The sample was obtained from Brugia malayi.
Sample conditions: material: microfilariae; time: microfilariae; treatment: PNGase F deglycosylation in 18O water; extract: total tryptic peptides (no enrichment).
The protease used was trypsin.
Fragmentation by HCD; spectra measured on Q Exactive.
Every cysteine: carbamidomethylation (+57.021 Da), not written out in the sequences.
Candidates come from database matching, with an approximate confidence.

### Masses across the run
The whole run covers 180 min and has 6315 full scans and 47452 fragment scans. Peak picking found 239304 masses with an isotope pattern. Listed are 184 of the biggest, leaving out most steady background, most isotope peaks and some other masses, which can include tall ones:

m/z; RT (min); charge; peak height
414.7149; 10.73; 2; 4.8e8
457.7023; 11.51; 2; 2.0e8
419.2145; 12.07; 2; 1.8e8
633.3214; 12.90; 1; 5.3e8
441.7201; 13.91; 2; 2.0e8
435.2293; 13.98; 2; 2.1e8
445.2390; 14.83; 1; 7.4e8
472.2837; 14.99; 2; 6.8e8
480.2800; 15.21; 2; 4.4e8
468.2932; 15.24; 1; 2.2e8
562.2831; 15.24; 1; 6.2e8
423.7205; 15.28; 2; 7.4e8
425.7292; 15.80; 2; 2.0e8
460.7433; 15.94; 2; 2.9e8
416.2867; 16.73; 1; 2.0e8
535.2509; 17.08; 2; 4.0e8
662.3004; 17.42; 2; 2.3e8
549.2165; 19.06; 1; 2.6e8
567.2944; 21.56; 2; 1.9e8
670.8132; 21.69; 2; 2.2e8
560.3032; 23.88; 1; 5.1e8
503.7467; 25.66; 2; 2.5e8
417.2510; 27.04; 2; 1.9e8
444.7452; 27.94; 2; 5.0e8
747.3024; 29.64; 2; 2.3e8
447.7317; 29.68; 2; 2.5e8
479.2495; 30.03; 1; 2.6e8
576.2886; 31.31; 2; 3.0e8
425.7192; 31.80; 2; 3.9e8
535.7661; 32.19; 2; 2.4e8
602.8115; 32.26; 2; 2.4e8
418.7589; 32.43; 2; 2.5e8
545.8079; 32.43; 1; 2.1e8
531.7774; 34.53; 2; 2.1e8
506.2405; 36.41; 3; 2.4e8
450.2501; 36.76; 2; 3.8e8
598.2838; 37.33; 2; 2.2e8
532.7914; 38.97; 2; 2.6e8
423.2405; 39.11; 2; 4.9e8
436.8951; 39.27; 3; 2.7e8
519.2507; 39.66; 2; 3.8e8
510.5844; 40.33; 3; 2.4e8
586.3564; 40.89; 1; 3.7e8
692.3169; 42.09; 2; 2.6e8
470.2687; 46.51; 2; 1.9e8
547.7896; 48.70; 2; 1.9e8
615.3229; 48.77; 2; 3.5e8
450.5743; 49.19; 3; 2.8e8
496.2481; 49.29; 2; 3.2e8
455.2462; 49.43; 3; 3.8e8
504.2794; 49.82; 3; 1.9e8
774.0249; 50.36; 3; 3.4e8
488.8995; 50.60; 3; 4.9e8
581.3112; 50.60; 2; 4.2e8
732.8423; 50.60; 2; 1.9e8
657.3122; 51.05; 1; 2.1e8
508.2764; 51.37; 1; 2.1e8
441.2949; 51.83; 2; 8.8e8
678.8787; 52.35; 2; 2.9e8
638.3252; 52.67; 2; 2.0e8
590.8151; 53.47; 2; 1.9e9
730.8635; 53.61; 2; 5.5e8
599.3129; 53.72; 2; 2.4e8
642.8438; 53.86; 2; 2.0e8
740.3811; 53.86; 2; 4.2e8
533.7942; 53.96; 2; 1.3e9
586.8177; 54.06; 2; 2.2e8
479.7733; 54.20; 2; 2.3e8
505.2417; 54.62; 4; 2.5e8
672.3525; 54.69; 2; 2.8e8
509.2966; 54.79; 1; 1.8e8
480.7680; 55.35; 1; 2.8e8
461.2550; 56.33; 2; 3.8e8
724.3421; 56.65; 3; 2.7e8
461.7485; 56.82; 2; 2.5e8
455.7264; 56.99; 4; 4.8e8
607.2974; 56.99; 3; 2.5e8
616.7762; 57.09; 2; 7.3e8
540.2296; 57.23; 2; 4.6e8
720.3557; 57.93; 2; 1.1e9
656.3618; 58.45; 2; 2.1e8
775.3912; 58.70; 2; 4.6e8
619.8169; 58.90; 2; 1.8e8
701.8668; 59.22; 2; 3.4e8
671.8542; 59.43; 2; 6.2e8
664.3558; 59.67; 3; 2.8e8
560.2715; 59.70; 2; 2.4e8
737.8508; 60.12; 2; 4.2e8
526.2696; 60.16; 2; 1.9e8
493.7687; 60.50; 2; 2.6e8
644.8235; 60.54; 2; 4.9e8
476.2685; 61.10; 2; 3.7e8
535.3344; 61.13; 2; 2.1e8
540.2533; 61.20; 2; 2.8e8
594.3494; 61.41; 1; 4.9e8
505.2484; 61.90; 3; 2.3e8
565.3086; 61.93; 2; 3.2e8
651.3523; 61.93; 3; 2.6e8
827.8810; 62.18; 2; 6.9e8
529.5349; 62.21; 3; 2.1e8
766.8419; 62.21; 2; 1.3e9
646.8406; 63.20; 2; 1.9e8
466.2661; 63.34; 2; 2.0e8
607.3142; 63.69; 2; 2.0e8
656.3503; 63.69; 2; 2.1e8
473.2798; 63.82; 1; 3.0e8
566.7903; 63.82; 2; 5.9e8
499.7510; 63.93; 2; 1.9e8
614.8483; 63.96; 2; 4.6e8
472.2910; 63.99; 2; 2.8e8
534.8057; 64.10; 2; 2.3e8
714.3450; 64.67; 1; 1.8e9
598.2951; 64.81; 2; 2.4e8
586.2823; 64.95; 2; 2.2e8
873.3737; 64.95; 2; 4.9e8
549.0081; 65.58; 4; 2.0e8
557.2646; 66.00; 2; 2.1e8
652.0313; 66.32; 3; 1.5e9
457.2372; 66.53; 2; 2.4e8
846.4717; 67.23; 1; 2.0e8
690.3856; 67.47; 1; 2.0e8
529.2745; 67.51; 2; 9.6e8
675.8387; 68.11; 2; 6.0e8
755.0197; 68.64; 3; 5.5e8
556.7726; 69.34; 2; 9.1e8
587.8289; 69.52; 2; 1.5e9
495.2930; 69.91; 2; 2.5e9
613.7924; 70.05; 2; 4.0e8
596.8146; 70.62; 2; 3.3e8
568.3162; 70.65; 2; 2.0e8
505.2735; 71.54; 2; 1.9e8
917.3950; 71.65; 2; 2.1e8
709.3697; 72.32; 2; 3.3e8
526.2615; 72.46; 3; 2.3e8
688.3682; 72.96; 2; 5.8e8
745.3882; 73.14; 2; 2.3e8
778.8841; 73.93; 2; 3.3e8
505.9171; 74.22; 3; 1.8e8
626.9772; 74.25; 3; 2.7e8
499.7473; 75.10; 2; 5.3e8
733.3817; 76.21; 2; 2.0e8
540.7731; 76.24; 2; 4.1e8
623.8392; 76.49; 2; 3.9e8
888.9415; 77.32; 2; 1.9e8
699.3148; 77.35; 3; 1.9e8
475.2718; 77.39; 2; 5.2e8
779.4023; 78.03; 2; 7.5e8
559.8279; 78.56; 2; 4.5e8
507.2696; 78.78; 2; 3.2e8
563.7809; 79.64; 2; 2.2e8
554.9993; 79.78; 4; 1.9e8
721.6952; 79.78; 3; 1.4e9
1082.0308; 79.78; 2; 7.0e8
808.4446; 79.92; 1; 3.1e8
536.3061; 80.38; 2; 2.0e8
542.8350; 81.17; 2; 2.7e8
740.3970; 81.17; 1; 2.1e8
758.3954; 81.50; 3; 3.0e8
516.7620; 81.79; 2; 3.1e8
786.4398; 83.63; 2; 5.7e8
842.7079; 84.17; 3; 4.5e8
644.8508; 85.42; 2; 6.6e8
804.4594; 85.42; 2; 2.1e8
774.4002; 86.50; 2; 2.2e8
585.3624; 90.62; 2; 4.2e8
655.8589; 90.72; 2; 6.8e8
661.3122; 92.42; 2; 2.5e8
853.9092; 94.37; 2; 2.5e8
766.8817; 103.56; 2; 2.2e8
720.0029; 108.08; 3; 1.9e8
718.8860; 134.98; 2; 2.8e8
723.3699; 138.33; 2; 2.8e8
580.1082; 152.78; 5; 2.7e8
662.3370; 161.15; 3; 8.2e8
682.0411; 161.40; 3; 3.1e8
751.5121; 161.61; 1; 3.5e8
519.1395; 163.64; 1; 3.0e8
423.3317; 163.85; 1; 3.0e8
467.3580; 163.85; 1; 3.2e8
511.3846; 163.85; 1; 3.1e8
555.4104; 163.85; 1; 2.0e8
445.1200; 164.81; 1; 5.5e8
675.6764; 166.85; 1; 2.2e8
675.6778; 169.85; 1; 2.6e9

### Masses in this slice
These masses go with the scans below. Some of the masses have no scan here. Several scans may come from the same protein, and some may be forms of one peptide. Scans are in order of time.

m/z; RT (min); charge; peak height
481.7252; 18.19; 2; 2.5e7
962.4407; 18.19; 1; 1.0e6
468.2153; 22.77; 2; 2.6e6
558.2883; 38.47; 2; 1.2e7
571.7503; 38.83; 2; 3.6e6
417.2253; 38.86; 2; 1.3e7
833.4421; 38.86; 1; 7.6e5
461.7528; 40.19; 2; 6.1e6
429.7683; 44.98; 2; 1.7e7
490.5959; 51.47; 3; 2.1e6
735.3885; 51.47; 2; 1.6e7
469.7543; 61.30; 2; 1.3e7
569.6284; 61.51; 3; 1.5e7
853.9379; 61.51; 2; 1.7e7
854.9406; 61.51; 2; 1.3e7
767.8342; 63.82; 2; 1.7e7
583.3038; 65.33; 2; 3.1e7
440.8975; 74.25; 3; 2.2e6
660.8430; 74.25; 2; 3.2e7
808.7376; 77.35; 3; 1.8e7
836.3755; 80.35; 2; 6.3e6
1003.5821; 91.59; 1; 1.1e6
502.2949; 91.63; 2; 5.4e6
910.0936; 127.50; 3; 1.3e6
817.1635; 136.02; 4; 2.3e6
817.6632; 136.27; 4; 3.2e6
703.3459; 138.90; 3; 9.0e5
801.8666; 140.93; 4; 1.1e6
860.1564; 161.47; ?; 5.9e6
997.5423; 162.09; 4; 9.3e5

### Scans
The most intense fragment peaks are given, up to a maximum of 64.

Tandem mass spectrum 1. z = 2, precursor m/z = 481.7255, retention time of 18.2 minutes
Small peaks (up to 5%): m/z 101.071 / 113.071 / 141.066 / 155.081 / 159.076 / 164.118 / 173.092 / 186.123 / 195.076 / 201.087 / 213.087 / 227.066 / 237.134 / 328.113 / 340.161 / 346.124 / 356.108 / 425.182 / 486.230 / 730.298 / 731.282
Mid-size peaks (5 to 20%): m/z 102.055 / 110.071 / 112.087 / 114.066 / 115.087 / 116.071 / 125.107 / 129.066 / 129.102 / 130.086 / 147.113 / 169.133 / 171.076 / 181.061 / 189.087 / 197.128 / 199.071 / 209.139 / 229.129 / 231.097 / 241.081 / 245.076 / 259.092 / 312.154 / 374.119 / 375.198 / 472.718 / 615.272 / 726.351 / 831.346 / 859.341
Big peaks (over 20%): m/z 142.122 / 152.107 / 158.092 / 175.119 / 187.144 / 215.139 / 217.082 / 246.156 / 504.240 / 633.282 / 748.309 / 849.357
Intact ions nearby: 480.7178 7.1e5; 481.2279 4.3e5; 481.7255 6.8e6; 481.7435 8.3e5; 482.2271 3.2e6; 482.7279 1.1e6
Top hit: LTDEEEAR (very high)
From: 40S ribosomal protein S8 (bma-rps-8, A0A0K0J019)
Ion assignments: 748.309 [y6]; 849.357 [y7]; 246.156 [y2]; 187.144 [a2]; 633.282 [y5]; 175.119 [y1]; 217.082 [int TD]; 504.240 [y4]; 215.139 [b2]; 158.092 [y1-NH3]; 375.198 [y3]; 245.076 [int DE]; 102.055 [immonium E]; 241.081 [int EE-H2O]; 259.092 [int EE]; 229.129 [y2-NH3]; 197.128 [b2-H2O]; 199.071 [int TD-H2O]; 615.272 [y5-H2O]; 112.087 [immonium R-NH3]; 374.119 [int DEE]; 472.718 [precursor-H2O^2]; 831.346 [y7-H2O]; 189.087 [int TD-CO]; 312.154 [b3-H2O]; 231.097 [int EE-CO]; 731.282 [y6-NH3]; 346.124 [int TDE]; 486.230 [y4-H2O]; 356.108 [int DEE-H2O]; 425.182 [y7^2]; 328.113 [int TDE-H2O]; 173.092 [int EA-CO]; 201.087 [int EA]; 730.298 [y6-H2O]; 227.066 [int DE-H2O]

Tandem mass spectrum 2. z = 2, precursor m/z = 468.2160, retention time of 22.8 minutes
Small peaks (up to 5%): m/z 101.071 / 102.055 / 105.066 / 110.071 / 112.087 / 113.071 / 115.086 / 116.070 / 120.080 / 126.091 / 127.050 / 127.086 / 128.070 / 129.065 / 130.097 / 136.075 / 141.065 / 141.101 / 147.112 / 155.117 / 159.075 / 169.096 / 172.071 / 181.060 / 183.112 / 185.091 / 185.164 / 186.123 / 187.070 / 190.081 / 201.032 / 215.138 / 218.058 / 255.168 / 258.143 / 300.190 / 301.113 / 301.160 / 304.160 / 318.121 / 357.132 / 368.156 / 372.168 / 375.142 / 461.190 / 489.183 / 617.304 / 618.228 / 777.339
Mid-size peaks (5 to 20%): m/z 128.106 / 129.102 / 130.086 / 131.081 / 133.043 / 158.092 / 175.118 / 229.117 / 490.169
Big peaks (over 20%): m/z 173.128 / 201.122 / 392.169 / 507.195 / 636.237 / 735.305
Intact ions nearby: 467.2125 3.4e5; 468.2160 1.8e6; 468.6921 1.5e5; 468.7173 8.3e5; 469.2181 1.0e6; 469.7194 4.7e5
Top hit: SIVEN[Deamidated]GCR (very high)
From: long-chain-fatty-acid--CoA ligase (Bma-acs-4.1, A0A4E9F6P6)
Ion assignments: 173.128 [a2]; 392.169 [y3]; 735.305 [y6]; 201.122 [b2]; 507.195 [y4]; 636.237 [y5]; 175.118 [y1]; 158.092 [y1-NH3]; 133.043 [immonium C(cam)]; 229.117 [int VE]; 490.169 [y4-NH3]; 102.055 [immonium E]; 112.087 [immonium R-NH3]; 218.058 [int GC]; 618.228 [y5-H2O]; 375.142 [y3-NH3]; 318.121 [y2-NH3]; 300.190 [b3]; 183.112 [b2-H2O]; 368.156 [y6^2]; 489.183 [y4-H2O]

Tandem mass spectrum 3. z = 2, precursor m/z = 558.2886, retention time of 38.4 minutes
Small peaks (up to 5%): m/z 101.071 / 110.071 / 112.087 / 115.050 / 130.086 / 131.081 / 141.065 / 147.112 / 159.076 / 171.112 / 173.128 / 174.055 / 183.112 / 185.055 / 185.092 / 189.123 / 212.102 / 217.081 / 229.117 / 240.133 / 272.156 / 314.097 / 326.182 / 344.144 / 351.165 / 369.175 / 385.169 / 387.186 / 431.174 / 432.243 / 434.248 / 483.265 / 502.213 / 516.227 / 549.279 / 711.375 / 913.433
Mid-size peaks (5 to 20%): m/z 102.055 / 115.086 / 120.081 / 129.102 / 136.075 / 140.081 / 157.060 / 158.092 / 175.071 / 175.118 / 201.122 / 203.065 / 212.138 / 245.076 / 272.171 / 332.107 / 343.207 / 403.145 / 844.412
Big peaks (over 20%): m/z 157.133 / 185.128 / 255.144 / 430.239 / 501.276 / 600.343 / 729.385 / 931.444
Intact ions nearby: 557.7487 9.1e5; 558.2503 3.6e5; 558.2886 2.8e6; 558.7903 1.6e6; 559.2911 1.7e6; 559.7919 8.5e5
Top hit: AISDEVASAPR (very high)
From: long-chain-fatty-acid--CoA ligase (Bma-acs-4.1, A0A4E9F6P6)
Ion assignments: 157.133 [a2]; 931.444 [y9]; 501.276 [y5]; 255.144 [y2-NH3]; 600.343 [y6]; 185.128 [b2]; 729.385 [y7]; 430.239 [y4]; 332.107 [int SDE]; 203.065 [int SD]; 272.171 [y2]; 175.118 [y1]; 343.207 [y3]; 245.076 [int DE]; 175.071 [int SD-CO]; 158.092 [y1-NH3]; 102.055 [immonium E]; 201.122 [int IS]; 183.112 [int IS-H2O]; 326.182 [y3-NH3]; 131.081 [int AS-CO]; 112.087 [immonium R-NH3]; 431.174 [int SDEV]; 913.433 [y9-H2O]; 314.097 [int SDE-H2O]; 516.227 [b5]; 229.117 [int EV]; 185.055 [int SD-H2O]; 171.112 [int VA]; 387.186 [b4]; 711.375 [y7-H2O]; 217.081 [int DE-CO]; 141.065 [int AS-H2O]; 173.128 [int IS-CO]; 272.156 [b3]; 549.279 [precursor-H2O^2]; 344.144 [int DEV]; 159.076 [int AS]; 483.265 [y5-H2O]; 369.175 [b4-H2O]

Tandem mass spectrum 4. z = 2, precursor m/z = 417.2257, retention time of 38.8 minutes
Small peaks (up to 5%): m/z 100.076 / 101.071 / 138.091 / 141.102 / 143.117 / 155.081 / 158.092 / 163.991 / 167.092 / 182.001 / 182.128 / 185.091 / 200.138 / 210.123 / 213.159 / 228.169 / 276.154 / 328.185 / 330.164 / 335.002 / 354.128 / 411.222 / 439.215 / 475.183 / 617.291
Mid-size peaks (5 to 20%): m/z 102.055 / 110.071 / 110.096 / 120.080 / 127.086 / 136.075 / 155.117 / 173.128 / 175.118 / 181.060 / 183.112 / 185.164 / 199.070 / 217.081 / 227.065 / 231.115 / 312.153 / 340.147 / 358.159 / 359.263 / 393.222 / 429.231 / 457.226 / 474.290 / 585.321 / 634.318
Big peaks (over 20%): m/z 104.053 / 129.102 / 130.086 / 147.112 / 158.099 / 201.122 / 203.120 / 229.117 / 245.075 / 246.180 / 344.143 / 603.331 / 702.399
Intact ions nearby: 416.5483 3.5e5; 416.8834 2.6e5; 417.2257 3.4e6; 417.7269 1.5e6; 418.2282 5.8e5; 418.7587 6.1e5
Top hit: MVEEVVK (very high)
From: Bm14671, isoform b (Bm14671, A0A0K0J1C5)
Ion assignments: 203.120 [a2]; 104.053 [immonium M]; 603.331 [y5]; 702.399 [y6]; 129.102 [y1-H2O]; 147.112 [y1]; 130.086 [y1-NH3]; 201.122 [int VE-CO]; 246.180 [y2]; 229.117 [int VE]; 358.159 [int VEE]; 231.115 [b2]; 474.290 [y4]; 585.321 [y5-H2O]; 457.226 [int VEEV]; 102.055 [immonium E]; 340.147 [int VEE-H2O]; 228.169 [y2-H2O]; 328.185 [int EVV]

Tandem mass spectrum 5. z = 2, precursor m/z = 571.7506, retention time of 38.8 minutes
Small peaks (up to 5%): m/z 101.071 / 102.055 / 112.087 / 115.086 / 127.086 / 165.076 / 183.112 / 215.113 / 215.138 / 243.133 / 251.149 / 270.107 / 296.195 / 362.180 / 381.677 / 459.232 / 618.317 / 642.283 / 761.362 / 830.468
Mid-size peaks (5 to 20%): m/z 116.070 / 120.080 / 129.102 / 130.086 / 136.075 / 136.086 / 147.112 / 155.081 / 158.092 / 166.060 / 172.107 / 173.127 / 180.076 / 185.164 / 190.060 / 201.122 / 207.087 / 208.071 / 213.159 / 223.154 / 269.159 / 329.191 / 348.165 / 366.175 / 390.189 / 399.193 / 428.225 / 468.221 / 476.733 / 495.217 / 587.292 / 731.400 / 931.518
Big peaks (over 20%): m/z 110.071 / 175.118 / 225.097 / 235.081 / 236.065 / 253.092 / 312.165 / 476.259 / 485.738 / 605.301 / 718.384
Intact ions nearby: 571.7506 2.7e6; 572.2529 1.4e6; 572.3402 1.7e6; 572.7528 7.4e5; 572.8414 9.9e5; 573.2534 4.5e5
Top hit: unassigned

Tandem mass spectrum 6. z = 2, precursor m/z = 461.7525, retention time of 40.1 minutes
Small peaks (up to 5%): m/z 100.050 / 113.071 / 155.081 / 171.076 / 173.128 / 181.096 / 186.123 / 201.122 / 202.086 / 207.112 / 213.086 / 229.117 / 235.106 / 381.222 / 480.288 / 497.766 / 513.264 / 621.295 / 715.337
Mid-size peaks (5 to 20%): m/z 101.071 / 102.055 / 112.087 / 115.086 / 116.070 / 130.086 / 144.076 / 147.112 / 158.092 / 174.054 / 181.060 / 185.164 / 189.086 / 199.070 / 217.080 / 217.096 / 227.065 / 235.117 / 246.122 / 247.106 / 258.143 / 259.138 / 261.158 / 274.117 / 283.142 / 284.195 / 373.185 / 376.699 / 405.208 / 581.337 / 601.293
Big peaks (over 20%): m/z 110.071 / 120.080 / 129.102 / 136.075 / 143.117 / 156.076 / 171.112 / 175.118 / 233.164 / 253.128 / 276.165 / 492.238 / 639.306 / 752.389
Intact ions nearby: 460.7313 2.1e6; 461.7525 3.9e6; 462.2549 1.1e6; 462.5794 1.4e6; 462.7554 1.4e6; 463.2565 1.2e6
Top hit: AVIFSETR (very high)
From: long-chain-fatty-acid--CoA ligase (Bma-acs-4.1, A0A4E9F6P6)
Ion assignments: 143.117 [a2]; 639.306 [y5]; 752.389 [y6]; 120.080 [immonium F]; 492.238 [y4]; 171.112 [b2]; 276.165 [y2]; 175.118 [y1]; 233.164 [int IF-CO]; 158.092 [y1-NH3]; 259.138 [y2-NH3]; 102.055 [immonium E]; 284.195 [b3]; 261.158 [int IF]; 217.080 [int SE]; 199.070 [int SE-H2O]; 112.087 [immonium R-NH3]; 217.096 [int FS-H2O]; 405.208 [y3]; 189.086 [int SE-CO]; 376.699 [y6^2]; 621.295 [y5-H2O]; 207.112 [int FS-CO]; 235.106 [int FS]

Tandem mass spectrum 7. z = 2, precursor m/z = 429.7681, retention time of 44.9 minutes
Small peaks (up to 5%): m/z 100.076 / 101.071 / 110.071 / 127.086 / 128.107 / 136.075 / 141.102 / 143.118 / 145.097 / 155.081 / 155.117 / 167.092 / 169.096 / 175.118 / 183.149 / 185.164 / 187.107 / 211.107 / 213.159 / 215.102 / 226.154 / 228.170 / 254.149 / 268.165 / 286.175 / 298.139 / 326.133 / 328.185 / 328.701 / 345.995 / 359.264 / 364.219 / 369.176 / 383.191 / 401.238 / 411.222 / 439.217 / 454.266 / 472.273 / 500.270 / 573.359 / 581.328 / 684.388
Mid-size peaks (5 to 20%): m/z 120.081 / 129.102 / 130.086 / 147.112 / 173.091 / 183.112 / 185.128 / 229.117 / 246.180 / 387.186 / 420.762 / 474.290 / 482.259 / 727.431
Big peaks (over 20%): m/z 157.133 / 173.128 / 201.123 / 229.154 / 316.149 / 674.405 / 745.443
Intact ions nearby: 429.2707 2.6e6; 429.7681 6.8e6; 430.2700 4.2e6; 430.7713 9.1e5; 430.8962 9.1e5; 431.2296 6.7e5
Top hit: IATVDIVK (very high)
From: long-chain-fatty-acid--CoA ligase (Bma-acs-4.1, A0A4E9F6P6)
Ion assignments: 229.154 [y2-NH3]; 173.128 [int TV-CO]; 674.405 [y6]; 201.123 [int TV]; 316.149 [int TVD]; 157.133 [a2]; 745.443 [y7]; 185.128 [b2]; 147.112 [y1]; 129.102 [y1-H2O]; 130.086 [y1-NH3]; 246.180 [y2]; 727.431 [y7-H2O]; 387.186 [int ATVD]; 173.091 [int AT]; 474.290 [y4]; 229.117 [int DI]; 420.762 [precursor-H2O^2]; 183.112 [int TV-H2O]; 482.259 [b5-H2O]; 573.359 [y5]; 359.264 [y3]; 145.097 [int AT-CO]; 215.102 [int VD]; 328.185 [int VDI]; 185.164 [int IV-CO]; 500.270 [b5]; 364.219 [y7-H2O^2]; 187.107 [int VD-CO]; 472.273 [a5]; 298.139 [int TVD-H2O]; 155.081 [int AT-H2O]; 228.170 [y2-H2O]; 213.159 [int IV]; 286.175 [b3]; 268.165 [b3-H2O]; 328.701 [y6-H2O^2]

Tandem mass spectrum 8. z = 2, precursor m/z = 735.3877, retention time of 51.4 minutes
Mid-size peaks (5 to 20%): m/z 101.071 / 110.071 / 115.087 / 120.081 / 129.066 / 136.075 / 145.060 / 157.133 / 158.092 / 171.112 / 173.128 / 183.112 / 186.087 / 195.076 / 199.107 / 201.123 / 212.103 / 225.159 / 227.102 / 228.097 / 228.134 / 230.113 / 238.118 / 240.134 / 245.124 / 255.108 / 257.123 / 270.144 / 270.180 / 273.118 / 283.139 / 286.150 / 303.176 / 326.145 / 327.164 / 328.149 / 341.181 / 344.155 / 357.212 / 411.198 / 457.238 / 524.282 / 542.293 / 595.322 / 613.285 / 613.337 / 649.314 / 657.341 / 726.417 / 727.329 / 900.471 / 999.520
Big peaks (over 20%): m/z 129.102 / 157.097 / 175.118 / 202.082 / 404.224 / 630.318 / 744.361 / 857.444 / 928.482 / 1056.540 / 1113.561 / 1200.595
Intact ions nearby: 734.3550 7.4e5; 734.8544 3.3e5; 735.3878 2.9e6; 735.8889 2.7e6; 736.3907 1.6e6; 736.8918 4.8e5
Top hit: GVLSGGAALNPETQR (very high)
From: long-chain-fatty-acid--CoA ligase (Bma-acs-4.1, A0A4E9F6P6)
Ion assignments: 630.318 [y5]; 744.361 [y6]; 129.102 [a2]; 928.482 [y8]; 857.444 [y7]; 1113.561 [y11]; 175.118 [y1]; 1200.595 [y12]; 157.097 [b2]; 1056.540 [y10]; 202.082 [int SGG]; 404.224 [y3]; 201.123 [int LS]; 270.180 [b3]; 227.102 [int PE]; 999.520 [y9]; 273.118 [int SGGA]; 199.107 [int PE-CO]; 212.103 [int NP]; 303.176 [y2]; 727.329 [y6-NH3]; 183.112 [int LS-H2O]; 158.092 [y1-NH3]; 657.341 [y13^2]; 230.113 [int TQ]; 101.071 [immonium Q]; 145.060 [int SG]; 186.087 [int GGA]; 228.134 [int LN]; 357.212 [b4]; 542.293 [b7]; 173.128 [int LS-CO]; 286.150 [y2-NH3]; 129.066 [int GA]; 257.123 [int GGAA]; 726.417 [b9]; 595.322 [b8-H2O]; 524.282 [b7-H2O]; 328.149 [int PET]

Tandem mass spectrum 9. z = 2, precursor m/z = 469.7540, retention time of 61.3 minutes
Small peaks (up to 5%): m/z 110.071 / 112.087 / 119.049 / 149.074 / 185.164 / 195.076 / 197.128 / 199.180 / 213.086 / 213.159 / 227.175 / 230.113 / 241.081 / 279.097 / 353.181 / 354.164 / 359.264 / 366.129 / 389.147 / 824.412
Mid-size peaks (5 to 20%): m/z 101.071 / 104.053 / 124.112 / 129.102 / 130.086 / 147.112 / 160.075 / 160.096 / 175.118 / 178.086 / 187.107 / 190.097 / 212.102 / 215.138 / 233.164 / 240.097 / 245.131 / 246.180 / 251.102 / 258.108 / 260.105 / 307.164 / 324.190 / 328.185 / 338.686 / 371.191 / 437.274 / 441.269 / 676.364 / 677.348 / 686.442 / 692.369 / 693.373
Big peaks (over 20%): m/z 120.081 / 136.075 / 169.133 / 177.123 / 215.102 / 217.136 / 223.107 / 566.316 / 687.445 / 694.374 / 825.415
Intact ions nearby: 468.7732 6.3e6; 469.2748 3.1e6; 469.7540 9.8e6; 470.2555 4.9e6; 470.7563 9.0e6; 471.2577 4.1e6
Top hit: unassigned

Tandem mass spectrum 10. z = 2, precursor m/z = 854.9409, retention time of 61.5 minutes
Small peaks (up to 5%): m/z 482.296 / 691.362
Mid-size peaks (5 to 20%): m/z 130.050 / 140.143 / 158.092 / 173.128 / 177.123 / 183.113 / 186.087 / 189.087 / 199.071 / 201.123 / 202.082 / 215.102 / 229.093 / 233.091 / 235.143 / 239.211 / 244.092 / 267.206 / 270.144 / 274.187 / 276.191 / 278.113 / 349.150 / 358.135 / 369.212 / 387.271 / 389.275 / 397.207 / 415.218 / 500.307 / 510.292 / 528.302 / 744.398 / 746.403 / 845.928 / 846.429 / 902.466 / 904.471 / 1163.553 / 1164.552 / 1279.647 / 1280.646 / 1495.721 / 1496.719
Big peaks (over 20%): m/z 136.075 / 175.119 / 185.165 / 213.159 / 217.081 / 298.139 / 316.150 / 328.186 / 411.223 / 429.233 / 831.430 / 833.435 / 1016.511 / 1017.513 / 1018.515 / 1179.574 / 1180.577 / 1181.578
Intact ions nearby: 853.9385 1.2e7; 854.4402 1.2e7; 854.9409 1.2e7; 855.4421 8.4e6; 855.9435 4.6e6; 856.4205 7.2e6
Top hit: IVDTVYNASNNELVR isolated at M+2 (very high)
From: 40S ribosomal protein S8 (bma-rps-8, A0A0K0J019)
Ion assignments: 185.165 [a2]; 1181.578 [y10 2nd isotope]; 298.139 [int VDT-H2O]; 213.159 [b2]; 1180.577 [y10 isotope]; 1179.574 [y10]; 136.075 [immonium Y]; 175.119 [y1]; 217.081 [int DT]; 411.223 [b4-H2O]; 429.233 [b4]; 1018.515 [y9 2nd isotope]; 316.150 [int VDT]; 831.430 [y7]; 328.186 [b3]; 1017.513 [y9 isotope]; 1016.511 [y9]; 510.292 [b5-H2O]; 199.071 [int DT-H2O]; 902.466 [y8]; 173.128 [int TV-CO]; 278.113 [int YN]; 215.102 [int VD]; 528.302 [b5]; 387.271 [y3]; 500.307 [a5]; 274.187 [y2]; 415.218 [int VDTV]; 158.092 [y1-NH3]; 201.123 [int TV]; 189.087 [int DT-CO]; 244.092 [int NE]; 186.087 [int NA]; 358.135 [int NNE]; 229.093 [int NN]; 349.150 [int YNA]; 744.398 [y6]; 183.113 [int TV-H2O]; 202.082 [int SN]; 691.362 [b6]

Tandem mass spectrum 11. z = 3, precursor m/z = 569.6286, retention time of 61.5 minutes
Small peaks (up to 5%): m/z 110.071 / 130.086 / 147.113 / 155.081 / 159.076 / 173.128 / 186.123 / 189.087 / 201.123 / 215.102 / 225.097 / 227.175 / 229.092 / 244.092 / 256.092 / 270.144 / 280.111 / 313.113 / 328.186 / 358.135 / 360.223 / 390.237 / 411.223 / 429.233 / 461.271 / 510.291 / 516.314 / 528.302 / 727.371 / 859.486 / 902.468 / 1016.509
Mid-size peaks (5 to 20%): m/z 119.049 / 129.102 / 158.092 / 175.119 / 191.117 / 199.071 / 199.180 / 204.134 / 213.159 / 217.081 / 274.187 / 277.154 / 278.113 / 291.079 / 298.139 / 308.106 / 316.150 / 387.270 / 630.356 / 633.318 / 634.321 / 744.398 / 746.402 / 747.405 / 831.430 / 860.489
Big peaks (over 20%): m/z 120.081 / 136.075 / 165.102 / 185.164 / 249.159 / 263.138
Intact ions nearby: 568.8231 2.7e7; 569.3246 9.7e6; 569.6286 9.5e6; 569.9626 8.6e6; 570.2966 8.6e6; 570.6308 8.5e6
Top hit: IVDTVYNASNNELVR (very high)
From: 40S ribosomal protein S8 (bma-rps-8, A0A0K0J019)
Ion assignments: 136.075 [immonium Y]; 185.164 [a2]; 298.139 [int VDT-H2O]; 175.119 [y1]; 213.159 [b2]; 831.430 [y7]; 744.398 [y6]; 387.270 [y3]; 316.150 [int VDT]; 630.356 [y5]; 274.187 [y2]; 158.092 [y1-NH3]; 411.223 [b4-H2O]; 902.468 [y8]; 516.314 [y4]; 727.371 [y6-NH3]; 429.233 [b4]; 358.135 [int NNE]; 328.186 [b3]; 1016.509 [y9]; 510.291 [b5-H2O]; 528.302 [b5]

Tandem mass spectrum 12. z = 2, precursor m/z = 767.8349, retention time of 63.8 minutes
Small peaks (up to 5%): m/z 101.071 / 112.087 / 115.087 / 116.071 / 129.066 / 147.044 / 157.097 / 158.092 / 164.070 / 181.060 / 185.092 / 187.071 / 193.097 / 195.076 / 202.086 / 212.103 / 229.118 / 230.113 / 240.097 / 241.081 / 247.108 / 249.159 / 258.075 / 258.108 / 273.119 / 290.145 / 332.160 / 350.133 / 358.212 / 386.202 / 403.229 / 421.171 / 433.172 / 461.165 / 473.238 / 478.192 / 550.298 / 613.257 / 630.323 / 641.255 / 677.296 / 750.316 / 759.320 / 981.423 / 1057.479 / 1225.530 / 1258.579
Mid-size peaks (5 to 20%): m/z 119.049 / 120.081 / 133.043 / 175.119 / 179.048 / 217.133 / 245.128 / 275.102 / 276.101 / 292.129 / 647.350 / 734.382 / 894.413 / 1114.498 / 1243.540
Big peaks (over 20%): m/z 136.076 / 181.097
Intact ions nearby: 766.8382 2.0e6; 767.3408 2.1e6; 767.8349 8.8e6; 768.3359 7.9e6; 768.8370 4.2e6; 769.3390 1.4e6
Top hit: YQEGYCSPFLDR (very high)
From: long-chain-fatty-acid--CoA ligase (Bma-acs-4.1, A0A4E9F6P6)
Ion assignments: 136.076 [immonium Y]; 1243.540 [y10]; 292.129 [b2]; 175.119 [y1]; 1114.498 [y9]; 894.413 [y7]; 647.350 [y5]; 734.382 [y6]; 275.102 [b2-NH3]; 217.133 [int PF-CO]; 120.081 [immonium F]; 245.128 [int PF]; 133.043 [immonium C(cam)]; 421.171 [b3]; 1057.479 [y8]; 290.145 [y2]; 158.092 [y1-NH3]; 1225.530 [y10-H2O]; 403.229 [y3]; 273.119 [y2-NH3]; 258.108 [int QE]; 677.296 [y11-H2O^2]; 461.165 [b4-NH3]; 230.113 [int QE-CO]; 759.320 [precursor-NH3^2]; 185.092 [int SP]; 187.071 [int EG]; 332.160 [int SPF]; 473.238 [int PFLD]; 101.071 [immonium Q]; 240.097 [int QE-H2O]; 478.192 [b4]; 630.323 [y5-NH3]; 112.087 [immonium R-NH3]; 358.212 [int PFL]; 550.298 [y4]; 613.257 [a5]; 641.255 [b5]; 386.202 [y3-NH3]; 229.118 [int LD]; 157.097 [int SP-CO]; 350.133 [int EGY]

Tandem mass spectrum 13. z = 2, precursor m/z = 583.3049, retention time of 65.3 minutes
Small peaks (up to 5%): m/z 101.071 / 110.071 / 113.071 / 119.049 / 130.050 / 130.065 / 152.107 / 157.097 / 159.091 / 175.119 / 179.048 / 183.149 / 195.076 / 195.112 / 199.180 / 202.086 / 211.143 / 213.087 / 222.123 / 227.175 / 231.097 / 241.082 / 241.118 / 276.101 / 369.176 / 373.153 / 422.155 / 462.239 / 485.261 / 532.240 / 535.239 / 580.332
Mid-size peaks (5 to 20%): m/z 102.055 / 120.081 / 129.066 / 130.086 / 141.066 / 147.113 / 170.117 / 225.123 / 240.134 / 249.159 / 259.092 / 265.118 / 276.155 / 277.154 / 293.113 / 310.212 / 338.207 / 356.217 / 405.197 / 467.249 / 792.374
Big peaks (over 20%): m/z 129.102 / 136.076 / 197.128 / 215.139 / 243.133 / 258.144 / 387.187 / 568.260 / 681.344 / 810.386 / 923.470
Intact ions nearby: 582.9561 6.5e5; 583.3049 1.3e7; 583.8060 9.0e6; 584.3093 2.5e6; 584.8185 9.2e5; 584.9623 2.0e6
Top hit: ELLEIYEEK (very high)
From: long-chain-fatty-acid--CoA ligase (Bma-acs-4.1, A0A4E9F6P6)
Ion assignments: 215.139 [a2]; 243.133 [b2]; 136.076 [immonium Y]; 568.260 [y4]; 681.344 [y5]; 810.386 [y6]; 258.144 [y2-H2O]; 129.102 [y1-H2O]; 923.470 [y7]; 387.187 [y3-H2O]; 276.155 [y2]; 293.113 [int YE]; 102.055 [a1]; 147.113 [y1]; 130.086 [y1-NH3]; 265.118 [int YE-CO]; 338.207 [b3-H2O]; 225.123 [b2-H2O]; 249.159 [int IY-CO]; 405.197 [y3]; 467.249 [b4-H2O]; 277.154 [int IY]; 792.374 [y6-H2O]; 356.217 [b3]; 259.092 [int EE]; 422.155 [int YEE]; 199.180 [int LL-CO]; 241.082 [int EE-H2O]; 462.239 [y7^2]; 535.239 [int EIYE]; 231.097 [int EE-CO]; 227.175 [int LL]; 485.261 [b4]; 580.332 [b5-H2O]

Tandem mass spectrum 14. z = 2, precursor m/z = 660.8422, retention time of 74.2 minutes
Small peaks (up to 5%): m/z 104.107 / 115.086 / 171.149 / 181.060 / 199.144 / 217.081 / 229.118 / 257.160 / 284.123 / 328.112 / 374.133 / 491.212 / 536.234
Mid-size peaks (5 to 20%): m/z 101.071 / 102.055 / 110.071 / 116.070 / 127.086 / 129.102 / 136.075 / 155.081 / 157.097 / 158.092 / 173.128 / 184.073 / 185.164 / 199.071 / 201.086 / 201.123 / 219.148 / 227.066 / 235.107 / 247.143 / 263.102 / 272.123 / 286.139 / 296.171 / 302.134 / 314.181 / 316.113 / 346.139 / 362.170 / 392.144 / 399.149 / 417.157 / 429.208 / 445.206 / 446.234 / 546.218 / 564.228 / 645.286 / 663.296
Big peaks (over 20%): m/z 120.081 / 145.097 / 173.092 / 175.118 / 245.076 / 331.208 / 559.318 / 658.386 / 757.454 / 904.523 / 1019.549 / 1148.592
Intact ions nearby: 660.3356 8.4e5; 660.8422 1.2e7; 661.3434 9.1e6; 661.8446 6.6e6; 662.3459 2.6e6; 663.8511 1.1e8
Top hit: TAEDFVVIDGVR (very high)
From: long-chain-fatty-acid--CoA ligase (Bma-acs-4.1, A0A4E9F6P6)
Ion assignments: 145.097 [a2]; 331.208 [y3]; 658.386 [y6]; 173.092 [b2]; 757.454 [y7]; 120.081 [immonium F]; 175.118 [y1]; 559.318 [y5]; 904.523 [y8]; 1019.549 [y9]; 245.076 [int ED]; 1148.592 [y10]; 446.234 [y4]; 129.102 [int GV-CO]; 158.092 [y1-NH3]; 235.107 [int DF-CO]; 263.102 [int DF]; 227.066 [int ED-H2O]; 247.143 [int FV]; 302.134 [b3]; 102.055 [immonium E]; 219.148 [int FV-CO]; 316.113 [int AED]; 201.086 [int AE]; 417.157 [b4]; 564.228 [b5]; 362.170 [int DFV]; 392.144 [int EDF]; 429.208 [y4-NH3]; 155.081 [b2-H2O]; 663.296 [b6]; 157.097 [int GV]; 546.218 [b5-H2O]; 314.181 [y3-NH3]; 286.139 [int IDG]; 272.123 [int DGV]; 645.286 [b6-H2O]; 201.123 [int ID-CO]; 399.149 [b4-H2O]; 217.081 [int ED-CO]; 374.133 [int EDF-H2O]; 171.149 [int VV-CO]; 199.144 [int VV]; 491.212 [int EDFV]; 229.118 [int ID]; 536.234 [a5]; 284.123 [b3-H2O]; 257.160 [y2-NH3]

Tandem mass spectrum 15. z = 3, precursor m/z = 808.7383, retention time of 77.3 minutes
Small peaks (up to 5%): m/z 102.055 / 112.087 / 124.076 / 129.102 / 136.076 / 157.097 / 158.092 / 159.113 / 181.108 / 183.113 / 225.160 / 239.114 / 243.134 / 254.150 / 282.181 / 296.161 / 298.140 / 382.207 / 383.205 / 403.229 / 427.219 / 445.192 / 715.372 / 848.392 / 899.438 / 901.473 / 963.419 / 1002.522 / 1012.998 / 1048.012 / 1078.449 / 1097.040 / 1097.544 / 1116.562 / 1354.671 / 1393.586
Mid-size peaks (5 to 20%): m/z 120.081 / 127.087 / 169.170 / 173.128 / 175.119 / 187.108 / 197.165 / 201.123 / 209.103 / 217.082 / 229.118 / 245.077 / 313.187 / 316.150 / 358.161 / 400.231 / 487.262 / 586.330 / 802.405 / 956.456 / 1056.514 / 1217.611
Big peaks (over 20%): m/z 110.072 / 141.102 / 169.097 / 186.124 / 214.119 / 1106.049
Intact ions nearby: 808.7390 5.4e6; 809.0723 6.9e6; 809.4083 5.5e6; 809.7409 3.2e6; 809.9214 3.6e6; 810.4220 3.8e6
Top hit: NVVSLDELEAHTNTVSEVSPAGR (very high)
From: long-chain-fatty-acid--CoA ligase (Bma-acs-4.1, A0A4E9F6P6)
Ion assignments: 186.124 [a2]; 214.119 [b2]; 141.102 [int PA-CO]; 110.072 [immonium H]; 169.097 [int PA]; 1106.049 [y21^2]; 1056.514 [y20^2]; 802.405 [y8]; 487.262 [y5]; 313.187 [b3]; 245.077 [int DE]; 173.128 [int SL-CO]; 400.231 [y4]; 201.123 [int SL]; 175.119 [y1]; 586.330 [y6]; 316.150 [int SLD]; 209.103 [int AH]; 956.456 [y18^2]; 217.082 [int SE]; 187.108 [int VS]; 358.161 [int LDE]; 1217.611 [y12]; 229.118 [int LD]; 1097.544 [y21-NH3^2]; 1012.998 [b19^2]; 243.134 [int EL]; 901.473 [y9]; 383.205 [y4-NH3]; 1354.671 [y13]; 158.092 [y1-NH3]; 1002.522 [y10]; 1116.562 [y11]; 102.055 [immonium E]; 296.161 [b3-NH3]; 298.140 [int SLD-H2O]; 183.113 [int SL-H2O]; 239.114 [int HT]; 715.372 [y7]; 445.192 [int SLDE]; 181.108 [int AH-CO]; 382.207 [b4-H2O]; 1097.040 [b21^2]; 112.087 [immonium R-NH3]; 159.113 [int VS-CO]

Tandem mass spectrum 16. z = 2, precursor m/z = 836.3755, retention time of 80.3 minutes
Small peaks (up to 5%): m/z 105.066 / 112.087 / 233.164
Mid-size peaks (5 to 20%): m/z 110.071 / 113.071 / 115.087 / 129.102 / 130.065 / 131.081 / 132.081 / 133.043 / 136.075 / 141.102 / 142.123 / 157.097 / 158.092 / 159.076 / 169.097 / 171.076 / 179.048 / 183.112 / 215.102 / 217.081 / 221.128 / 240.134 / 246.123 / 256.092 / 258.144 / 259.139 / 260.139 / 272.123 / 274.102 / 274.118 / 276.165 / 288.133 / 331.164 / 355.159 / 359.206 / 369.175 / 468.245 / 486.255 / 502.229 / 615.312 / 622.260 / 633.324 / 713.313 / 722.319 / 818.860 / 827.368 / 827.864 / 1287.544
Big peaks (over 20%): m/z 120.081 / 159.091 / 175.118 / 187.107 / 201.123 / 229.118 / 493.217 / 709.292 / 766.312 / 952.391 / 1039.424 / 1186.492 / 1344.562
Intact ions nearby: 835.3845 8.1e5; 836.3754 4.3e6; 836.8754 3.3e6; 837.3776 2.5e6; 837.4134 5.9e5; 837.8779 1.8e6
Top hit: LDVGTFSWGSEGCTR (very high)
From: 40S ribosomal protein S8 (bma-rps-8, A0A0K0J019)
Ion assignments: 766.312 [y7]; 1039.424 [y9]; 120.081 [immonium F]; 952.391 [y8]; 1186.492 [y10]; 493.217 [y4]; 229.118 [b2]; 159.091 [immonium W]; 1344.562 [y12]; 201.123 [a2]; 175.118 [y1]; 709.292 [y6]; 187.107 [int DV-CO]; 827.864 [precursor-NH3^2]; 158.092 [y1-NH3]; 722.319 [y13^2]; 827.368 [precursor-H2O^2]; 240.134 [int VGT-H2O]; 622.260 [y5]; 615.312 [b6-H2O]; 159.076 [int GT]; 276.165 [y2]; 215.102 [int DV]; 1287.544 [y11]; 258.144 [int VGT]; 129.102 [int VG-CO]; 468.245 [b5-H2O]; 633.324 [b6]; 133.043 [immonium C(cam)]; 246.123 [int SW-CO]; 274.118 [int SW]; 259.139 [y2-NH3]; 256.092 [int GSE-H2O]; 157.097 [int VG]; 486.255 [b5]; 713.313 [y13-H2O^2]; 217.081 [int SE]; 274.102 [int GSE]; 131.081 [int GT-CO]; 272.123 [int DVG]; 112.087 [immonium R-NH3]

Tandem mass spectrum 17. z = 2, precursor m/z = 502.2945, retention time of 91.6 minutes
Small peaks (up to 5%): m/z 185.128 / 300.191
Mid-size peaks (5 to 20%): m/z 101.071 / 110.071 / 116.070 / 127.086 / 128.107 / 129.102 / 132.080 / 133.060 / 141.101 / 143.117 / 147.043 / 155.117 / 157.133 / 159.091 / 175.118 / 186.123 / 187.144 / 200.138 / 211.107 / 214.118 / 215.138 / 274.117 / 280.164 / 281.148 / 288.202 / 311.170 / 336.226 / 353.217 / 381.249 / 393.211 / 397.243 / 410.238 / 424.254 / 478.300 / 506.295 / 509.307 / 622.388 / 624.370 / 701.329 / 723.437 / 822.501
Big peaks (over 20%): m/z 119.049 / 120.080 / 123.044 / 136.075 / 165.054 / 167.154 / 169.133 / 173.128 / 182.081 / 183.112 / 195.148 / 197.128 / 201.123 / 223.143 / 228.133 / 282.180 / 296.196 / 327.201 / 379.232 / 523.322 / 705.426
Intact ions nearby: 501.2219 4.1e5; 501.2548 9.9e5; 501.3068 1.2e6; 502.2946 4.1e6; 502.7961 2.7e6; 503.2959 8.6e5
Top hit: INVPVVTVY (very high)
From: long-chain-fatty-acid--CoA ligase (Bma-acs-4.1, A0A4E9F6P6)
Ion assignments: 136.075 [immonium Y]; 182.081 [y1]; 228.133 [b2]; 296.196 [int VPV]; 327.201 [b3]; 282.180 [int VVT-H2O]; 705.426 [b7-H2O]; 523.322 [b5]; 281.148 [y2]; 211.107 [b2-NH3]; 410.238 [int NVPV]; 723.437 [b7]; 622.388 [b6]; 397.243 [int PVVT]; 424.254 [b4]; 311.170 [int NVP]; 200.138 [a2]; 822.501 [b8]; 506.295 [b5-NH3]; 300.191 [int VVT]

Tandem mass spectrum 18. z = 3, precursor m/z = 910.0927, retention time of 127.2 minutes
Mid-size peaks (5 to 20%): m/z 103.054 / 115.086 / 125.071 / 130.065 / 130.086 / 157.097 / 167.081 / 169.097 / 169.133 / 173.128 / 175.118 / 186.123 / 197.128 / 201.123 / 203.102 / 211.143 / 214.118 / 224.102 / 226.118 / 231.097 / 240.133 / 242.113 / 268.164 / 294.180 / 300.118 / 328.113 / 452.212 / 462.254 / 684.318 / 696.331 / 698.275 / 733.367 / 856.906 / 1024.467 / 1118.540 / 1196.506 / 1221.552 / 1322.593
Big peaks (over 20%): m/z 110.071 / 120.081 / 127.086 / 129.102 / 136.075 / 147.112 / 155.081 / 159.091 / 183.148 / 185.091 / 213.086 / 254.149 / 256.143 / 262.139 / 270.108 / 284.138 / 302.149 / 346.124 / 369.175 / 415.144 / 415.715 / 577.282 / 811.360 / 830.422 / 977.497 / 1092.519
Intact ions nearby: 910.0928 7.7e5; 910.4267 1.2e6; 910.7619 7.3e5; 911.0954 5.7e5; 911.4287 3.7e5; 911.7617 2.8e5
Top hit: DPDSPWINVDGPLTEDFPGVDTVDK (very high)
From: long-chain-fatty-acid--CoA ligase (Bma-acs-4.1, A0A4E9F6P6)
Ion assignments: 830.422 [y8]; 120.081 [immonium F]; 155.081 [int GP]; 213.086 [b2]; 369.175 [int VDGP]; 284.138 [int PW]; 129.102 [y1-H2O]; 811.360 [b7]; 262.139 [y2]; 415.715 [y8^2]; 183.148 [int PL-CO]; 185.091 [a2]; 127.086 [int GP-CO]; 147.112 [y1]; 254.149 [int PGV]; 577.282 [y5]; 346.124 [int TED]; 302.149 [int FPG]; 159.091 [immonium W]; 1092.519 [y10]; 977.497 [y9]; 256.143 [int PW-CO]; 415.144 [b4]; 270.108 [int DGP]; 462.254 [y4]; 186.123 [int NV-CO]; 698.275 [b6]; 328.113 [b3]; 300.118 [a3]; 130.086 [y1-NH3]; 733.367 [y7]; 1196.506 [b11]; 1221.552 [y11]; 211.143 [int PL]; 1322.593 [y12]; 203.102 [int TE-CO]; 214.118 [int NV]; 268.164 [int GPL]; 173.128 [int TV-CO]; 1024.467 [b9]; 696.331 [int PDSPWI]; 201.123 [int TV]; 231.097 [int TE]; 157.097 [int GV]

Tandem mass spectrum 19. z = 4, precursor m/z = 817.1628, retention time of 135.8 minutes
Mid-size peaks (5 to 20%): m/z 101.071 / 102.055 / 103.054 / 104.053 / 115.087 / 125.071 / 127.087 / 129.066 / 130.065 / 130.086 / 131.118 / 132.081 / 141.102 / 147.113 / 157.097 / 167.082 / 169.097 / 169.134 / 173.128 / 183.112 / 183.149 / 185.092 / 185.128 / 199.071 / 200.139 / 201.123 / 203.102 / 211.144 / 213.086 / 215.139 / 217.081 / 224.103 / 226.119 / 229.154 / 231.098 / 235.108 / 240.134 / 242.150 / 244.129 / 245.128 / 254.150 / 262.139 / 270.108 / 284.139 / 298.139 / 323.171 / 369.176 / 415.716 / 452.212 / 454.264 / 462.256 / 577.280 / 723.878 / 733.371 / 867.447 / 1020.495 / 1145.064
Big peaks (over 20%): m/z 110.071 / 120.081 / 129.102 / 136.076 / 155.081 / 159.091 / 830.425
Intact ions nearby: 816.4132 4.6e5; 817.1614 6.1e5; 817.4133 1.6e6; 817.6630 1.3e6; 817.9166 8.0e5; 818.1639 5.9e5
Against scan 18, this peptide measures about 537.37 Da heavier. Shared peaks include that scan's y1, y2, y4, y5, y7, y8 and y8^2.
Top hit: AKPIKDPDSPWINVDGPLTEDFPGVDTVDK (high)
From: long-chain-fatty-acid--CoA ligase (Bma-acs-4.1, A0A4E9F6P6)
Ion assignments: 129.102 [y1-H2O]; 120.081 [immonium F]; 830.425 [y8]; 159.091 [immonium W]; 130.086 [y1-NH3]; 200.139 [b2]; 369.176 [int VDGP]; 147.113 [y1]; 262.139 [y2]; 415.716 [y8^2]; 254.150 [int PGV]; 1145.064 [b21^2]; 183.112 [b2-NH3]; 867.447 [b16^2]; 733.371 [y7]; 577.280 [y5]; 244.129 [y2-H2O]; 462.256 [y4]; 102.055 [immonium E]; 270.108 [int DGP]; 454.264 [int PIKD]

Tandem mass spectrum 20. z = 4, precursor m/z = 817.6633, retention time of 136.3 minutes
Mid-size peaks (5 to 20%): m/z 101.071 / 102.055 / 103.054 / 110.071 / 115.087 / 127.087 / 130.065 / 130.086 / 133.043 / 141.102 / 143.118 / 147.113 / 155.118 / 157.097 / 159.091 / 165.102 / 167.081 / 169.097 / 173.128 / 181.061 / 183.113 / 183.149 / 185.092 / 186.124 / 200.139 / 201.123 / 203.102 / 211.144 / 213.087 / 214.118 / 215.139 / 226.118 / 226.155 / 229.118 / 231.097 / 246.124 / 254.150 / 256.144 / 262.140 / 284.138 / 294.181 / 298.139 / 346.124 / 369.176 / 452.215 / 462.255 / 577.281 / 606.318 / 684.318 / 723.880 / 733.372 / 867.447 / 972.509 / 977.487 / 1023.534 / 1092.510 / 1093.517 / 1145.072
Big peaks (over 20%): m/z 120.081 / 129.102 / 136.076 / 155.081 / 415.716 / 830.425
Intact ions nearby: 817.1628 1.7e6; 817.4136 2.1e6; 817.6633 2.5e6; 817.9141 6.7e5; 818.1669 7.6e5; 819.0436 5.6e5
Top hit: AKPIKDPDSPWINVDGPLTEDFPGVDTVDK isolated at M+2 (high)
From: long-chain-fatty-acid--CoA ligase (Bma-acs-4.1, A0A4E9F6P6)
Ion assignments: 120.081 [immonium F]; 129.102 [y1-H2O]; 830.425 [y8]; 415.716 [y8^2]; 155.081 [int GP]; 200.139 [b2]; 159.091 [immonium W]; 183.149 [int PI-CO]; 262.140 [y2]; 369.176 [int VDGP]; 733.372 [y7]; 147.113 [y1]; 127.087 [int GP-CO]; 201.123 [int TV]; 254.150 [int PGV]; 1145.072 [b21^2]; 867.447 [b16^2]; 211.144 [int PI]; 130.086 [y1-NH3]; 284.138 [int PW]; 1093.517 [y10 isotope]; 462.255 [y4]; 203.102 [int TE-CO]; 183.113 [b2-NH3]; 185.092 [int SP]; 977.487 [y9]; 213.087 [int DP]; 577.281 [y5]; 972.509 [b18^2]; 231.097 [int TE]; 226.155 [int KP]; 173.128 [int TV-CO]; 346.124 [int TED]; 157.097 [int GV]; 186.124 [int NV-CO]; 1092.510 [y10]; 102.055 [immonium E]; 167.081 [int SP-H2O]; 256.144 [int PW-CO]; 214.118 [int NV]; 215.139 [int LT]

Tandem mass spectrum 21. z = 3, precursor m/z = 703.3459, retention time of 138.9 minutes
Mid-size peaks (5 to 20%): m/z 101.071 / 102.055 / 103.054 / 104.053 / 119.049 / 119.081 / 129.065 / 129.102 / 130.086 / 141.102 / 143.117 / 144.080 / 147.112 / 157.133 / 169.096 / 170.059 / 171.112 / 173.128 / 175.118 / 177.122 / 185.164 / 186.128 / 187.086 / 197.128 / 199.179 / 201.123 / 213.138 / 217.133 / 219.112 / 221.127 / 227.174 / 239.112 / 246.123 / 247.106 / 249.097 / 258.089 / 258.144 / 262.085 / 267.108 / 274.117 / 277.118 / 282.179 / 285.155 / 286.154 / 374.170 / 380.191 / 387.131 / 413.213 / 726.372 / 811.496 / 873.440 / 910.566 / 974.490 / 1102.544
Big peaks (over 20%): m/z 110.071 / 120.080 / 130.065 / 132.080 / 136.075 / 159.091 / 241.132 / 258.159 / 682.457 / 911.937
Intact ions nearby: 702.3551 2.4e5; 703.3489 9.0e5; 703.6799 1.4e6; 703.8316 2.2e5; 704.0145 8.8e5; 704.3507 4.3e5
Top hit: WVLGNYSWQTFAEIHEK (high)
From: long-chain-fatty-acid--CoA ligase (Bma-acs-4.1, A0A4E9F6P6)
Ion assignments: 120.080 [immonium F]; 159.091 [immonium W]; 136.075 [immonium Y]; 110.071 [immonium H]; 258.159 [a2]; 911.937 [y15^2]; 129.102 [y1-H2O]; 286.154 [b2]; 413.213 [y3]; 101.071 [immonium Q]; 267.108 [int HE]; 143.117 [int LG-CO]; 102.055 [immonium E]; 130.086 [y1-NH3]; 249.097 [int HE-H2O]; 726.372 [y6]; 285.155 [int LGN]; 974.490 [y8]; 873.440 [y7]; 258.144 [y2-H2O]; 246.123 [int SW-CO]; 147.112 [y1]; 219.112 [int FA]; 239.112 [int HE-CO]; 380.191 [int EIH]; 171.112 [int LG]; 1102.544 [y9]; 274.117 [int SW]

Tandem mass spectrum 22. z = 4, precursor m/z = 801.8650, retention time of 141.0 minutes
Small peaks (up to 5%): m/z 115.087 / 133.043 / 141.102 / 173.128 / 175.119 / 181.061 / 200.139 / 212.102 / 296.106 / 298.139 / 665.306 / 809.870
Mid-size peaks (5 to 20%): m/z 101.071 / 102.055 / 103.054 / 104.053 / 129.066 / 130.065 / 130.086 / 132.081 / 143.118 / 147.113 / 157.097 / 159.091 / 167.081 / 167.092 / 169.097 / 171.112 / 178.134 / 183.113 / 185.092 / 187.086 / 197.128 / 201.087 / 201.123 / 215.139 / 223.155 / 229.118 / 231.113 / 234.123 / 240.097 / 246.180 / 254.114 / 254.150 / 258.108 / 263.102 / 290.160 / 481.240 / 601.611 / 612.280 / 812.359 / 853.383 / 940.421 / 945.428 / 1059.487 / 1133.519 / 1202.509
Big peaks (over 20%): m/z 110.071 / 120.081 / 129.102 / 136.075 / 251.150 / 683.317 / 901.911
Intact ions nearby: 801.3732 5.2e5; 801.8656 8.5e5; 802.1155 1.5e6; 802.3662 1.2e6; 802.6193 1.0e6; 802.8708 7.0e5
Top hit: HLTEMAEQFDISPSSWTDMCHNVEIVK (very high)
From: long-chain-fatty-acid--CoA ligase (Bma-acs-4.1, A0A4E9F6P6)
Ion assignments: 120.081 [immonium F]; 110.071 [immonium H]; 901.911 [y15^2]; 251.150 [b2]; 683.317 [b6]; 129.102 [y1-H2O]; 945.428 [y16^2]; 201.123 [int IS]; 612.280 [b5]; 159.091 [immonium W]; 147.113 [y1]; 185.092 [int SP]; 481.240 [b4]; 812.359 [b7]; 240.097 [int EQ-H2O]; 157.097 [int SP-CO]; 223.155 [a2]; 940.421 [b8]; 102.055 [immonium E]; 130.086 [y1-NH3]; 101.071 [immonium Q]; 104.053 [immonium M]; 1202.509 [b10]; 1059.487 [y18^2]; 246.180 [y2]; 167.081 [int SP-H2O]; 201.087 [int AE]; 263.102 [int FD]; 601.611 [y15^3]; 197.128 [int LT-H2O]; 229.118 [int DI]; 215.139 [int LT]; 258.108 [int EQ]; 853.383 [y14^2]; 183.113 [int IS-H2O]; 665.306 [b6-H2O]; 809.870 [y13^2]; 173.128 [int IS-CO]; 133.043 [immonium C(cam)]

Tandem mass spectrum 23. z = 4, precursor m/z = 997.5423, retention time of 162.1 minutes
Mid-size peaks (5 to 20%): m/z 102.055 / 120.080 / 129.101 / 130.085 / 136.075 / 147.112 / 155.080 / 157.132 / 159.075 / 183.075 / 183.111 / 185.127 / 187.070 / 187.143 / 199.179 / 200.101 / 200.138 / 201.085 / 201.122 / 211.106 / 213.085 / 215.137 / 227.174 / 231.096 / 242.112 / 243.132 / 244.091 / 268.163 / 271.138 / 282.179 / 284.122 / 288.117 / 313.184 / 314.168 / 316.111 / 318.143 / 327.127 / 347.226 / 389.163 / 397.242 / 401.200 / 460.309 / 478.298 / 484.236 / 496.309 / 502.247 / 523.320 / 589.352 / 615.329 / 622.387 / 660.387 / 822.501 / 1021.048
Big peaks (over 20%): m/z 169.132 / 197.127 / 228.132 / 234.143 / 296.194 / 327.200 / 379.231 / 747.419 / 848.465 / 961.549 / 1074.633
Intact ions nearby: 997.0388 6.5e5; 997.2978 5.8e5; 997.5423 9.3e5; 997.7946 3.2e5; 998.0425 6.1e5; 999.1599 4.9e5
Top hit: INVPVVTVYATLGEEAIAQAIN[Deamidated]ETEATLLITSAELLSK isolated at M+1 (low); INVPVVTVYATLGEEAIAQ[Deamidated]AINETEATLLITSAELLSK isolated at M+1 (very low)
From: long-chain-fatty-acid--CoA ligase (Bma-acs-4.1, A0A4E9F6P6)
Ion assignments (top candidate): 228.132 [b2]; 848.465 [y8]; 197.127 [int VP]; 234.143 [y2]; 961.549 [y9]; 327.200 [b3]; 747.419 [y7]; 296.194 [int VPV]; 169.132 [int VP-CO]; 1074.633 [y10]; 200.101 [int AQ]; 347.226 [y3]; 136.075 [immonium Y]; 660.387 [y6]; 201.085 [int EA]; 215.137 [int TL]; 622.387 [b6]; 211.106 [b2-NH3]; 187.070 [int GE]; 460.309 [y4]; 288.117 [int SAE]; 183.111 [int VT-H2O]; 129.101 [y1-H2O]; 271.138 [int AQA]; 822.501 [b8]; 159.075 [int SA]; 102.055 [immonium E]; 147.112 [y1]; 199.179 [int LL-CO]; 187.143 [int TL-CO]; 523.320 [b5]; 397.242 [int PVVT]; 589.352 [y5]; 314.168 [int EAI]; 227.174 [int LL]; 401.200 [int TLGE]; 185.127 [int AI]; 183.075 [int EA-H2O]; 389.163 [int TSAE]; 316.111 [int GEE]; 130.085 [y1-NH3]; 243.132 [int EL]; 200.138 [a2]; 157.132 [int AI-CO]; 496.309 [int PVVTV]; 313.184 [int IAQ]; 213.085 [int ET-H2O]; 231.096 [int ET]; 201.122 [int VT]

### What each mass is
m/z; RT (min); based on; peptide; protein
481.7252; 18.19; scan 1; LTDEEEAR; bma-rps-8
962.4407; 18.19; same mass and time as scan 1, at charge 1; LTDEEEAR; bma-rps-8
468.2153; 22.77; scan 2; SIVEN[Deamidated]GCR; Bma-acs-4.1
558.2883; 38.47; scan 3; AISDEVASAPR; Bma-acs-4.1
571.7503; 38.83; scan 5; not assigned; -
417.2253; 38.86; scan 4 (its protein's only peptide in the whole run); MVEEVVK; Bm14671, isoform b (A0A0K0J1C5) (rests on one peptide)
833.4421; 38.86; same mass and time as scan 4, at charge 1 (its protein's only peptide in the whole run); MVEEVVK; Bm14671, isoform b (A0A0K0J1C5) (rests on one peptide)
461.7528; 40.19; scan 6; AVIFSETR; Bma-acs-4.1
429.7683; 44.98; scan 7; IATVDIVK; Bma-acs-4.1
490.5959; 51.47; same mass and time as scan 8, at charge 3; GVLSGGAALNPETQR; Bma-acs-4.1
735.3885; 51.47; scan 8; GVLSGGAALNPETQR; Bma-acs-4.1
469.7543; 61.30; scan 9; not assigned; -
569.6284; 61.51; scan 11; IVDTVYNASNNELVR; bma-rps-8
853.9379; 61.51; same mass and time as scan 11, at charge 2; IVDTVYNASNNELVR; bma-rps-8
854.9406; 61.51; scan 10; IVDTVYNASNNELVR isolated at M+2; bma-rps-8
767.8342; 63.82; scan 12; YQEGYCSPFLDR; Bma-acs-4.1
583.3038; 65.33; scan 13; ELLEIYEEK; Bma-acs-4.1
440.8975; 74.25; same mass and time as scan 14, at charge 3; TAEDFVVIDGVR; Bma-acs-4.1
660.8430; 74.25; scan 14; TAEDFVVIDGVR; Bma-acs-4.1
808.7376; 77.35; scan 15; NVVSLDELEAHTNTVSEVSPAGR; Bma-acs-4.1
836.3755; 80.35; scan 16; LDVGTFSWGSEGCTR; bma-rps-8
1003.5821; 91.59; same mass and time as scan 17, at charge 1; INVPVVTVY; Bma-acs-4.1
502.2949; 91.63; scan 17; INVPVVTVY; Bma-acs-4.1
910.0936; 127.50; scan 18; DPDSPWINVDGPLTEDFPGVDTVDK; Bma-acs-4.1
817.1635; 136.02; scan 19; AKPIKDPDSPWINVDGPLTEDFPGVDTVDK; Bma-acs-4.1
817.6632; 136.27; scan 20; AKPIKDPDSPWINVDGPLTEDFPGVDTVDK isolated at M+2; Bma-acs-4.1
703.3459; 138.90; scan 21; WVLGNYSWQTFAEIHEK; Bma-acs-4.1
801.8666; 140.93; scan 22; HLTEMAEQFDISPSSWTDMCHNVEIVK; Bma-acs-4.1
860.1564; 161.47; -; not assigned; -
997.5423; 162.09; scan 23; INVPVVTVYATLGEEAIAQAIN[Deamidated]ETEATLLITSAELLSK isolated at M+1 (uncertain); Bma-acs-4.1

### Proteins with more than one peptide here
- Scans 1, 10, 11 and 16: 3 peptides of 40S ribosomal protein S8 (bma-rps-8, A0A0K0J019). These scans cover residues 60-74, 78-92 and 129-136 of its 208 residues.
- Scans 2, 3, 6, 7, 8, 12, 13, 14, 15, 17, 18, 19, 20, 21, 22 and 23: 15 peptides of long-chain-fatty-acid--CoA ligase (Bma-acs-4.1, A0A4E9F6P6). These scans cover residues 73-102, 121-129, 139-155, 165-180, 193-230, 256-263, 268-290, 405-415, 432-443, 459-473, 557-568 and 641-667 of its 735 residues.